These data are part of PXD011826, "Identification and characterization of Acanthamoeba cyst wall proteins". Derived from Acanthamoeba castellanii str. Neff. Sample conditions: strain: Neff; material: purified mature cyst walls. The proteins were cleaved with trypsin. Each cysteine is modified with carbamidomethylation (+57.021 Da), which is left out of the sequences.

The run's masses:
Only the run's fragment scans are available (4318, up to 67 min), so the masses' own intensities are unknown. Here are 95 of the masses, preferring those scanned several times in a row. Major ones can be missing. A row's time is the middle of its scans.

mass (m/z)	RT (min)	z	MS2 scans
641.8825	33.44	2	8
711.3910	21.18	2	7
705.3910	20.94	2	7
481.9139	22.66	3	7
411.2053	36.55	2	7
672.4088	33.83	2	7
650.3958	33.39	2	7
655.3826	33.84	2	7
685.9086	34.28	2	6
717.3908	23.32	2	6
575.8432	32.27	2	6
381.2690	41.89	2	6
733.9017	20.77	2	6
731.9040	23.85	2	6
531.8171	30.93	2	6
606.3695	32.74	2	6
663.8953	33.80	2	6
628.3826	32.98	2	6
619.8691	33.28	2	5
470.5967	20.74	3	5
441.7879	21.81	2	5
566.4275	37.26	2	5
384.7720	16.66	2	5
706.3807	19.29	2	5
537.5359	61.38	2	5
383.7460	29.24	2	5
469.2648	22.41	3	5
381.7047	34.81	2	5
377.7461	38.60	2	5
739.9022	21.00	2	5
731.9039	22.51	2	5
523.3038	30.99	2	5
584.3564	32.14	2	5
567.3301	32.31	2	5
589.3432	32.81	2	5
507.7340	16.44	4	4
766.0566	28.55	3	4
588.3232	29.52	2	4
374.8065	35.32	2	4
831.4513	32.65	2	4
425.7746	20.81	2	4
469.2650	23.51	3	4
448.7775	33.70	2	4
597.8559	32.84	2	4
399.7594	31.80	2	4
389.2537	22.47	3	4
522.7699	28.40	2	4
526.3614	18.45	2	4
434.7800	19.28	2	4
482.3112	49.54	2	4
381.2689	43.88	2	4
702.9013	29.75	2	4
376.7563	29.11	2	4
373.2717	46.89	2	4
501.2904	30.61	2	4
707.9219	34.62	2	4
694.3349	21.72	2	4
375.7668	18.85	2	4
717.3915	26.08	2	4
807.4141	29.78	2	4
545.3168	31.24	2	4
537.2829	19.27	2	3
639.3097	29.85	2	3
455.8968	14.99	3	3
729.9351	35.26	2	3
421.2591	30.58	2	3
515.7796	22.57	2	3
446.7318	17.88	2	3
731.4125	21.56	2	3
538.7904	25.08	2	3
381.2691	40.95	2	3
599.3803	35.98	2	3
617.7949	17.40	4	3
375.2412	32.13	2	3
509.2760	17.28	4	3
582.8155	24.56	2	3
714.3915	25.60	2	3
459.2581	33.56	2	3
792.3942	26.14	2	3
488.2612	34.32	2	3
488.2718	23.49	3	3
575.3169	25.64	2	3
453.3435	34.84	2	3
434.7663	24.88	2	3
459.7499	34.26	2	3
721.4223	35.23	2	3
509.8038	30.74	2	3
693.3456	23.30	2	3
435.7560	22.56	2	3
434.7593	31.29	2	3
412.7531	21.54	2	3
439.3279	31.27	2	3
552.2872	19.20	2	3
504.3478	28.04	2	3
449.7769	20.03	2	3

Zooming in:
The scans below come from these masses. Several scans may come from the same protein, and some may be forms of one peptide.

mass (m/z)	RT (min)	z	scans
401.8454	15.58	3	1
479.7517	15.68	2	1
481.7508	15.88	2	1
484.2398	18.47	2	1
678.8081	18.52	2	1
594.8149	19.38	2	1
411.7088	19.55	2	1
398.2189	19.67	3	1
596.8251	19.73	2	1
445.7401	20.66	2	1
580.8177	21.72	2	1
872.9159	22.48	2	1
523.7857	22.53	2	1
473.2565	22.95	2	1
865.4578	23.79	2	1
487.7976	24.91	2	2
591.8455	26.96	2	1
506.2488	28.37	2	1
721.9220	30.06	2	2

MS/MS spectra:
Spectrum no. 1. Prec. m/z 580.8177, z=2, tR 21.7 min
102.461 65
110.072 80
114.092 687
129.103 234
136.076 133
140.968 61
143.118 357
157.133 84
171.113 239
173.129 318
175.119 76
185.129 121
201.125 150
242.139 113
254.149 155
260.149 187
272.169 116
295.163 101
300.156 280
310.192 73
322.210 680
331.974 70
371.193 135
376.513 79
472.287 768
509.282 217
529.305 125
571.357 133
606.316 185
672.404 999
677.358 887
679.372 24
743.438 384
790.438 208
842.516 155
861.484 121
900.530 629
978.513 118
First choice: IADAIAASVSSR
Reliability: 0.95
Explained peaks:
157.133: a2
175.119: y1
185.129: b2
300.156: b3
371.193: b4
606.316: y6
677.358: y7
790.438: y8
861.484: y9

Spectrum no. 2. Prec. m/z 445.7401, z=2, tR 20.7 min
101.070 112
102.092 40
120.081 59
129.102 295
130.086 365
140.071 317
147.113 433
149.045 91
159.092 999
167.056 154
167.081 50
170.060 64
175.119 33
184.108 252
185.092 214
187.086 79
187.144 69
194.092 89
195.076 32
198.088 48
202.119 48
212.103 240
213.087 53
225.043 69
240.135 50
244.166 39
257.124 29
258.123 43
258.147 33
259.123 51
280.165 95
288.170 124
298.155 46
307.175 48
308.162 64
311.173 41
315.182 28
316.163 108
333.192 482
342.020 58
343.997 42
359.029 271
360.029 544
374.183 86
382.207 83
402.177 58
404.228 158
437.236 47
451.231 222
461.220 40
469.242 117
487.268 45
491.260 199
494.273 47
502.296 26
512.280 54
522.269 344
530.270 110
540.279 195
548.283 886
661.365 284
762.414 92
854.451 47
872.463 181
First choice: QTLGSAWK
Reliability: 0.99
Explained peaks:
101.070: a1
129.102: y1-18
130.086: y1-17
147.113: y1
159.092: Imm-W
202.119: a2
212.103: b2-18
213.087: b2-17
240.135: int LGS-18
258.123: int AW
258.147: int LGS
315.182: y2-18
316.163: y2-17
333.192: y2
382.207: b4-18
402.177: int GSAW
404.228: y3
469.242: b5-18
491.260: y4
530.270: y5-18
540.279: b6-18
548.283: y5
661.365: y6
762.414: y7

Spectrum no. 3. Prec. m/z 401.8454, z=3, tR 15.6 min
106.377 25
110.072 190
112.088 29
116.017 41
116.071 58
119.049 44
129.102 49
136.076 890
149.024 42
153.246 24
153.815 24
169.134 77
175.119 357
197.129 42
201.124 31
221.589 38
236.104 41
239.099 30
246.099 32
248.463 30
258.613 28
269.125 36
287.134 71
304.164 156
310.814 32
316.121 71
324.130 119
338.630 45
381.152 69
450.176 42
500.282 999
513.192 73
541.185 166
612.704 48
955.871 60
First choice: DAHGCYPVER
Reliability: 0.99
Explained peaks:
110.072: Imm-H
112.088: Imm-R-17
136.076: Imm-Y
169.134: int PV-28
175.119: y1
197.129: int PV
287.134: y2-17
304.164: y2
324.130: b3
381.152: b4
500.282: y4
513.192: a5
541.185: b5

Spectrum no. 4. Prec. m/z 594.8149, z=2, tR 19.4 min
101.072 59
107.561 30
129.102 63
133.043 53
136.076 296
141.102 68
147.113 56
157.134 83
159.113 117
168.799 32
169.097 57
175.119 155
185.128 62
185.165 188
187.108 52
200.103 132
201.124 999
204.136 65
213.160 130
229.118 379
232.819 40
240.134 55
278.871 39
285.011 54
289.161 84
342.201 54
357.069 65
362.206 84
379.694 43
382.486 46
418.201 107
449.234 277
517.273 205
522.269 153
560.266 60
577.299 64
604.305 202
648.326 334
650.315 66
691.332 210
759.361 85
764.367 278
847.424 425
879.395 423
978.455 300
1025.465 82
First choice: DIIAQAQSGTGK
Reliability: 0.99
Explained peaks:
101.072: Imm-Q
129.102: y1-18
147.113: y1
157.134: int IA-28
185.128: int IA
187.108: y2-17
200.103: int AQ
201.124: a2
204.136: y2
229.118: b2
342.201: b3
362.206: y4
379.694: y8-18^2+
449.234: y5
560.266: y6-17
577.299: y6
648.326: y7
759.361: y8-17
847.424: y9

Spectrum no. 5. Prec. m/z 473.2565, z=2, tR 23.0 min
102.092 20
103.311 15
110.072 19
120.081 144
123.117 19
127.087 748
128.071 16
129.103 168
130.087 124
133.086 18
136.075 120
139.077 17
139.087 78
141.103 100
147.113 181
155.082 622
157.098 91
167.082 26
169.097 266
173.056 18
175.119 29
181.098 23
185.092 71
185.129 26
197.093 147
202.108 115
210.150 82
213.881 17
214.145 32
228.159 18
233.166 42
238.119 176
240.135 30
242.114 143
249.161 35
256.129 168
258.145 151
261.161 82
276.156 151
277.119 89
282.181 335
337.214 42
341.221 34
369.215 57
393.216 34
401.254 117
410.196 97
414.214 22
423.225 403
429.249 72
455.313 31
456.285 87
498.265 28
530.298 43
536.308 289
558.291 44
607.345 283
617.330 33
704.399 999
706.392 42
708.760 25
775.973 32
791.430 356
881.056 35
First choice: GPSPALFEK
Reliability: 0.99
Explained peaks:
120.081: Imm-F
127.087: a2
129.103: y1-18
130.087: y1-17
141.103: int PA-28
147.113: y1
155.082: b2
157.098: int PS-28
167.082: int PS-18
169.097: int PA
185.092: int PS
185.129: int AL
233.166: int LF-28
238.119: int SPA-18
242.114: b3
256.129: int SPA
258.145: y2-18
261.161: int LF
276.156: y2
277.119: int FE
282.181: int PAL
369.215: int SPAL
423.225: y3
429.249: int PALF
536.308: y4
558.291: int PALFE
607.345: y5
704.399: y6
791.430: y7

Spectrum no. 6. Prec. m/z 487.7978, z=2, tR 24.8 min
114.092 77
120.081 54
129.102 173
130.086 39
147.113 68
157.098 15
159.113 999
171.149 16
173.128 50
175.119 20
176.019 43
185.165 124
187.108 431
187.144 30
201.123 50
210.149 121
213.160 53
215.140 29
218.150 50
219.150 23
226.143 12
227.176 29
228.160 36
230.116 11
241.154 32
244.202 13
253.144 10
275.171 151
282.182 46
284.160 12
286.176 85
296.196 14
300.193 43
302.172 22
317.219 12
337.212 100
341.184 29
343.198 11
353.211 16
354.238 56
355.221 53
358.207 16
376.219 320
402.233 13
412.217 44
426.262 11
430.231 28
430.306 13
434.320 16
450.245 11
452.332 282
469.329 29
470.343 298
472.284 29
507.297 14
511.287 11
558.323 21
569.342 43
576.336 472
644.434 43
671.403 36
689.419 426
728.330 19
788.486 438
First choice: SVVLSITGAK
Reliability: 0.98
Explained peaks:
129.102: y1-18
130.086: y1-17
147.113: y1
159.113: a2
185.165: int VL-28
187.108: b2
187.144: int IT-28
201.123: y2-17
213.160: int VL
215.140: int IT
218.150: y2
230.116: int TGA
275.171: y3
282.182: int VLS-18
284.160: int SIT-18
286.176: b3
300.193: int VLS
302.172: int SIT
343.198: int ITGA
358.207: y4-18
376.219: y4
558.323: y6-18
576.336: y6
671.403: y7-18
689.419: y7
788.486: y8

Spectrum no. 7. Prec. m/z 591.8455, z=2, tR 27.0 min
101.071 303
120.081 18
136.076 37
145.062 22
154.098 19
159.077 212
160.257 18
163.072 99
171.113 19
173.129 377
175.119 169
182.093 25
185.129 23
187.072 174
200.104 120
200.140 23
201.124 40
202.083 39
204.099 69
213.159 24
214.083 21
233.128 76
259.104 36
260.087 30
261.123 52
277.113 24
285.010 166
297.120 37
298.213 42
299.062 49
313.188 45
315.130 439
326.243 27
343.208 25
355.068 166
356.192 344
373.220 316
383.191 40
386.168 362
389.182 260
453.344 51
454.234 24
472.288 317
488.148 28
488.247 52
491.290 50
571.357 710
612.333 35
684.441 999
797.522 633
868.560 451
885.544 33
First choice: DAQALIVVPTR
Reliability: 0.99
Explained peaks:
101.071: Imm-Q
159.077: a2
175.119: y1
185.129: int AL
187.072: b2
200.104: int AQ
213.159: int IV
297.120: b3-18
298.213: int ALI
313.188: int QAL
315.130: b3
326.243: int LIV
356.192: y3-17
373.220: y3
386.168: b4
472.288: y4
571.357: y5
612.333: b6
684.441: y6
797.522: y7
868.560: y8

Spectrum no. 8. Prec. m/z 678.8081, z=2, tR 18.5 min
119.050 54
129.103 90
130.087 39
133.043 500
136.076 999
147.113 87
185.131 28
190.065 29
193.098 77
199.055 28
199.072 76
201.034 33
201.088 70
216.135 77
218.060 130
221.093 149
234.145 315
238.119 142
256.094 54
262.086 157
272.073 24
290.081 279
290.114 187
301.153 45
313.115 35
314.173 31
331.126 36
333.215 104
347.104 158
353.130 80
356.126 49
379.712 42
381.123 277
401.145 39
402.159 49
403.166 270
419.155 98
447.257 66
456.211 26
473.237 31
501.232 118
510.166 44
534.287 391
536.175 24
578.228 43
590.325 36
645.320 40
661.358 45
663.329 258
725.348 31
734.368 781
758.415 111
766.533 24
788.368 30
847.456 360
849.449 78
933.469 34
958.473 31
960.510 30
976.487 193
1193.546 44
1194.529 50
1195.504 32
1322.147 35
First choice: YGCELAESNVSK
Reliability: 0.99
Explained peaks:
129.103: y1-18
130.087: y1-17
133.043: Imm-C(cam)
136.076: Imm-Y
147.113: y1
185.131: int LA
190.065: int GC-28
193.098: a2
201.088: int AE
216.135: y2-18
218.060: int GC
221.093: b2
234.145: y2
262.086: int CE-28
290.081: int CE
301.153: int SNV
313.115: int ESN-18
314.173: int ELA
331.126: int ESN
333.215: y3
347.104: int GCE
353.130: a3
381.123: b3
402.159: int AESN
403.166: int CEL
447.257: y4
510.166: b4
534.287: y5
645.320: y6-18
663.329: y6
734.368: y7
847.456: y8
976.487: y9
1193.546: y11

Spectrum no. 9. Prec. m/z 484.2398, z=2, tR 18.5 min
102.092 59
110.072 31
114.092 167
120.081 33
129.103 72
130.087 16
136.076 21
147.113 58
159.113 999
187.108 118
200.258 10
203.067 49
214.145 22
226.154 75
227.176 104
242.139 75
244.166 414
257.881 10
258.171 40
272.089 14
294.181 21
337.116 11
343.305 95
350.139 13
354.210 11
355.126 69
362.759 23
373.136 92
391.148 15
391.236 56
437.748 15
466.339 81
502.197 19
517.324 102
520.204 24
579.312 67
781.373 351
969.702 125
First choice: SVSDSTFPK
Reliability: 0.85
Explained peaks:
120.081: Imm-F
129.103: y1-18
130.087: y1-17
147.113: y1
159.113: a2
187.108: b2
203.067: int SD
226.154: y2-18
244.166: y2
391.148: int SDST
391.236: y3
579.312: y5
781.373: y7

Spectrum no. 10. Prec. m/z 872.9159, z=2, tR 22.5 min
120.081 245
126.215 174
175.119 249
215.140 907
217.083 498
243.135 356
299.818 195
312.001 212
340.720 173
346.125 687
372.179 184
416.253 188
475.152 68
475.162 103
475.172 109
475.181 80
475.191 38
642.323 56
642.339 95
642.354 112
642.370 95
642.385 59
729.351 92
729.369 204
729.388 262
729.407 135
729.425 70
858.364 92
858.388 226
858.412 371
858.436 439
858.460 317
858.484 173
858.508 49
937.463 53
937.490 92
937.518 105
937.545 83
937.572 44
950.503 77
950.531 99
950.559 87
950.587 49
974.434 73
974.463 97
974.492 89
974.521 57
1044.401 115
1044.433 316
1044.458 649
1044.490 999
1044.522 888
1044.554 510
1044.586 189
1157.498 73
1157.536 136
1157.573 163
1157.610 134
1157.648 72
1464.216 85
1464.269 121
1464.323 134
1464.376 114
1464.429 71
First choice: IESEEIADESPELQR
Reliability: 0.95
Explained peaks:
175.119: y1
215.140: a2
243.135: b2
346.125: int ESE
416.253: y3
642.354: y5
729.388: y6
858.436: y7
1044.490: y9
1157.573: y10

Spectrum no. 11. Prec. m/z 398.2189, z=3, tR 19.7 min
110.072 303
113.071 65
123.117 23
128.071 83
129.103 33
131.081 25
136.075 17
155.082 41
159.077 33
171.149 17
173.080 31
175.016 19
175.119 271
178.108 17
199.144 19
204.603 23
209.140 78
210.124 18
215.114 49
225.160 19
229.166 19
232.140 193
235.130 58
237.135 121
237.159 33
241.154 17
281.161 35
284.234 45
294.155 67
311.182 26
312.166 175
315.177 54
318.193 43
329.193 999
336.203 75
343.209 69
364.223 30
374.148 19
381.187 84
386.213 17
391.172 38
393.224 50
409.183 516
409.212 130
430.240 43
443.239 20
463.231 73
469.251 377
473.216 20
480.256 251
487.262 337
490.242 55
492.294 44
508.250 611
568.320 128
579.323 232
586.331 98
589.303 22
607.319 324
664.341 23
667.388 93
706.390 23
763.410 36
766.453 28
First choice: DGVHVVVGTPGR
Reliability: 0.99
Explained peaks:
110.072: Imm-H
131.081: int GT-28
155.082: int PG
159.077: int GT
171.149: int VV-28
175.119: y1
199.144: int VV
209.140: int VH-28
215.114: y2-17
232.140: y2
235.130: y5-18^2+
237.135: int VH
294.155: int GVH
311.182: y3-18
312.166: y3-17
329.193: y3
336.203: int VHV
381.187: a4
391.172: b4-18
393.224: int GVHV
409.183: b4
430.240: y4
469.251: y5-18
480.256: a5
487.262: y5
490.242: b5-18
508.250: b5
568.320: y6-18
579.323: a6
586.331: y6
589.303: b6-18
607.319: b6
667.388: y7-18
706.390: b7
763.410: b8
766.453: y8-18

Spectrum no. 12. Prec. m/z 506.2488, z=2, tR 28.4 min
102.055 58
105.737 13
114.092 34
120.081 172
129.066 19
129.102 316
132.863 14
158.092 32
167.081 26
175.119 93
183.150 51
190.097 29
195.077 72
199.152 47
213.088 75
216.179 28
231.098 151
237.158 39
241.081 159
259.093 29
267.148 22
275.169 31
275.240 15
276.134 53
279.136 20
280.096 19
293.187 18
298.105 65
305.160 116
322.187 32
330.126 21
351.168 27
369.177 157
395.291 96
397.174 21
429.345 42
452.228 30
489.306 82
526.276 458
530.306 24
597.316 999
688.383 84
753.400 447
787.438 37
First choice: EEGVAGFFR
Reliability: 0.90
Explained peaks:
102.055: a1
120.081: Imm-F
129.066: int AG
158.092: y1-17
175.119: y1
231.098: a2
241.081: b2-18
259.093: b2
276.134: int AGF
298.105: b3-18
305.160: y2-17
322.187: y2
397.174: b4-18
452.228: y3-17
526.276: y4
597.316: y5
753.400: y7

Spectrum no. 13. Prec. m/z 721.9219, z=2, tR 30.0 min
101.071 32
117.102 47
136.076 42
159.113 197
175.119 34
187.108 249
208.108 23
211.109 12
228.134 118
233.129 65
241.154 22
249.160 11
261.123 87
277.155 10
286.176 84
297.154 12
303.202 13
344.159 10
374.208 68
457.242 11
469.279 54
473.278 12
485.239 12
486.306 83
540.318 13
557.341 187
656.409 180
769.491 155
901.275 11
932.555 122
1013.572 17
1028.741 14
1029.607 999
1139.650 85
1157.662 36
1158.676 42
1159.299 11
First choice: SVVQPYLVAPTLR
Reliability: 0.99
Explained peaks:
101.071: Imm-Q
136.076: Imm-Y
159.113: a2
175.119: y1
187.108: b2
228.134: int VQ
233.129: int PY-28
249.160: int YL-28
261.123: int PY
277.155: int YL
286.176: b3
374.208: int PYL
469.279: y4-17
473.278: int PYLV
486.306: y4
540.318: y5-17
557.341: y5
656.409: y6
769.491: y7
932.555: y8
1029.607: y9
1139.650: y10-18
1157.662: y10

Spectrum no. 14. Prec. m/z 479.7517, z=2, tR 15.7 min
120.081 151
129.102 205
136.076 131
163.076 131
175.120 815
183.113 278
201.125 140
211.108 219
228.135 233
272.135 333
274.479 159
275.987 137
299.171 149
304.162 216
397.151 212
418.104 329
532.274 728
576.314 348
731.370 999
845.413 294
First choice: LNAQVEER
Reliability: 0.95
Explained peaks:
175.120: y1
211.108: b2-17
228.135: b2
299.171: b3
304.162: y2
532.274: y4
731.370: y6
845.413: y7

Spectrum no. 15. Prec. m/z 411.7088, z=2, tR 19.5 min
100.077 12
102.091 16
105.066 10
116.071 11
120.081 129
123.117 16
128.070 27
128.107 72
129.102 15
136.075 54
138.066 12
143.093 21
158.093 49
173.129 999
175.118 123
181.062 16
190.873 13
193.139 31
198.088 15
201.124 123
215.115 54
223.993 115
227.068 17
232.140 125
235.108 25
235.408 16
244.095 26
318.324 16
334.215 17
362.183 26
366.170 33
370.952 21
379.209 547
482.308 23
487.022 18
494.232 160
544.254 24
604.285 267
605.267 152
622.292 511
First choice: SIQDFGR
Reliability: 0.90
Explained peaks:
120.081: Imm-F
158.093: y1-17
173.129: a2
175.118: y1
201.124: b2
215.115: y2-17
232.140: y2
244.095: int QD
362.183: y3-17
379.209: y3
494.232: y4
604.285: y5-18
605.267: y5-17
622.292: y5

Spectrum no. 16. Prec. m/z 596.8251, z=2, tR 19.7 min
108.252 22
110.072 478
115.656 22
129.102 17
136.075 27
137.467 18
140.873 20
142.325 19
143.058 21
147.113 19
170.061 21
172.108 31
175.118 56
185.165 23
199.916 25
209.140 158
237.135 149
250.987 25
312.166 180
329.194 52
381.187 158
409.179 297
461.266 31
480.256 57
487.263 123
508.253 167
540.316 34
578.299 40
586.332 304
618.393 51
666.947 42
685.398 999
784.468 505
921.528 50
The same neutral mass as scan 11, at another charge and at about the same time. Shared peaks include that scan's b4, b5, y1, y3, y5 and y6.
First choice: DGVHVVVGTPGR
Reliability: 0.99
Explained peaks:
110.072: Imm-H
175.118: y1
209.140: int VH-28
237.135: int VH
312.166: y3-17
329.194: y3
381.187: a4
409.179: b4
461.266: y9^2+
480.256: a5
487.263: y5
508.253: b5
586.332: y6
685.398: y7
784.468: y8
921.528: y9

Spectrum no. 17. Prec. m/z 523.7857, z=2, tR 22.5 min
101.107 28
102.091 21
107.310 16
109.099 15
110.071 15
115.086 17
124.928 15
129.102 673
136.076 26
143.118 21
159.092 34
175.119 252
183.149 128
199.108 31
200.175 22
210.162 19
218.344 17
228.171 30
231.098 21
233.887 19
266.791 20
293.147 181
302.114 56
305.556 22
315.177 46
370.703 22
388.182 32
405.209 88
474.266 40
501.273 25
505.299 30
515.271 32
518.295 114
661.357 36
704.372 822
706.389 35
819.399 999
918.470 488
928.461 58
First choice: KVDWLTER
Reliability: 0.99
Explained peaks:
101.107: a1
159.092: Imm-W
175.119: y1
200.175: a2
210.162: b2-18
228.171: b2
231.098: int TE
302.114: int DW
388.182: y3-17
405.209: y3
515.271: precursor-17^2+
518.295: y4
704.372: y5
819.399: y6
918.470: y7

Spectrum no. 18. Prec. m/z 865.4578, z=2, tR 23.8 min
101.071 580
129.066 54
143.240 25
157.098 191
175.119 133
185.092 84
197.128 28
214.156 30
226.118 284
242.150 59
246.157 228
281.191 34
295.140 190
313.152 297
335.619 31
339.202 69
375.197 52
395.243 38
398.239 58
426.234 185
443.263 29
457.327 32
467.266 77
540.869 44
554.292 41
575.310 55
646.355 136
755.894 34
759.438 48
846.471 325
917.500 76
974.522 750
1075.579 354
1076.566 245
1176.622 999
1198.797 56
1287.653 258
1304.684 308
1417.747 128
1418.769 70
First choice: SPQLQTTGATIASVEAR
Reliability: 0.99
Explained peaks:
101.071: Imm-Q
129.066: int GA
157.098: a2
175.119: y1
185.092: b2
214.156: int QL-28
226.118: int PQ
242.150: int QL
246.157: y2
295.140: b3-18
313.152: b3
339.202: int PQL
375.197: y3
398.239: a4
426.234: b4
554.292: b5
846.471: y8
917.500: y9
974.522: y10
1075.579: y11
1176.622: y12
1287.653: y13-17
1304.684: y13
1417.747: y14

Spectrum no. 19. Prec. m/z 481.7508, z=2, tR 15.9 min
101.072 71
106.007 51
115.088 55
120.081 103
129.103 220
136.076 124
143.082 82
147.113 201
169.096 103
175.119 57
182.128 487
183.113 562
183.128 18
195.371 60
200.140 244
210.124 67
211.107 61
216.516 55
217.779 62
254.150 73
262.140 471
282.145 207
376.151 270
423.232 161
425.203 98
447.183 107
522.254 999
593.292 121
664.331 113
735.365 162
First choice: QVAAAPYDK
Reliability: 0.99
Explained peaks:
101.072: a1
115.088: int AA-28
129.103: y1-18
136.076: Imm-Y
143.082: int AA
147.113: y1
169.096: int AP
200.140: a2
210.124: b2-18
211.107: b2-17
262.140: y2
282.145: b3-17
376.151: int PYD
423.232: b5-18
425.203: y3
522.254: y4
593.292: y5
664.331: y6
735.365: y7

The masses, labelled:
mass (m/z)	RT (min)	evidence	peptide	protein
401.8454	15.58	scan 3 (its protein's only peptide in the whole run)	DAHGCYPVER	Uncharacterized protein (L8GJH8) (rests on one peptide)
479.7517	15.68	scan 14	LNAQVEER	Nucleolar protein 56 (L8GDR3)
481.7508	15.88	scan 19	QVAAAPYDK	60S ribosomal protein L7a (L8GNH8)
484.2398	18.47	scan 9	SVSDSTFPK	MC family transporter: phosphate, putative (L8H6X6)
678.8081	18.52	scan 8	YGCELAESNVSK	Uncharacterized protein (L8HHV7)
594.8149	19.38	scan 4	DIIAQAQSGTGK	RNA helicase (L8H7J0)
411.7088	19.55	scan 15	SIQDFGR	Nucleolar protein 56 (L8GDR3)
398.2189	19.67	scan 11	DGVHVVVGTPGR	RNA helicase (L8H7J0)
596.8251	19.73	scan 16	DGVHVVVGTPGR	RNA helicase (L8H7J0)
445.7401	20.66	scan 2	QTLGSAWK	Carbohydrate binding domain cbm49 protein (L8GWP4)
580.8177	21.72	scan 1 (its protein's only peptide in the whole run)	IADAIAASVSSR	Cellulase (Glycosyl hydrolase family 5) subfamily protein (L8HAJ9) (rests on one peptide)
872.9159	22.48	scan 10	IESEEIADESPELQR	Nucleolar protein 56 (L8GDR3)
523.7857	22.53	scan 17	KVDWLTER	RNA helicase (L8H7J0)
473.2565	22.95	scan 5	GPSPALFEK	60S ribosomal protein L7a (L8GNH8)
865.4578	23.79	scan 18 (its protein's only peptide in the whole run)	SPQLQTTGATIASVEAR	Uncharacterized protein (L8HJK7) (rests on one peptide)
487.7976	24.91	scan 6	SVVLSITGAK	Carbohydrate binding domain cbm49 protein (L8GWP4)
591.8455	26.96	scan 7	DAQALIVVPTR	RNA helicase (L8H7J0)
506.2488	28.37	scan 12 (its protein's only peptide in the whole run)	EEGVAGFFR	ADP/ATP translocase (L8HGD5) (rests on one peptide)
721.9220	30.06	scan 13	SVVQPYLVAPTLR	Uncharacterized protein (L8HHV7)

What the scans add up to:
- Scans 2 and 6: 2 peptides of Carbohydrate binding domain cbm49 protein (ACA1_061050, L8GWP4). These scans cover residues 29-36 and 58-67 of its 428 residues.
- Scans 4, 7, 11, 16 and 17: 4 peptides of RNA helicase (ACA1_054340, L8H7J0). These scans cover residues 78-89, 107-117, 156-167 and 290-297 of its 412 residues.
- Scans 5 and 19: 2 peptides of 60S ribosomal protein L7a (ACA1_271300, L8GNH8). These scans cover residues 12-20 and 44-52 of its 282 residues.
- Scans 8 and 13: 2 peptides of Uncharacterized protein (ACA1_174580, L8HHV7). These scans cover residues 61-72 and 257-269 of its 303 residues.
- Scans 10, 14 and 15: 3 peptides of Nucleolar protein 56 (ACA1_180800, L8GDR3). These scans cover residues 27-48 and 409-416 of its 517 residues.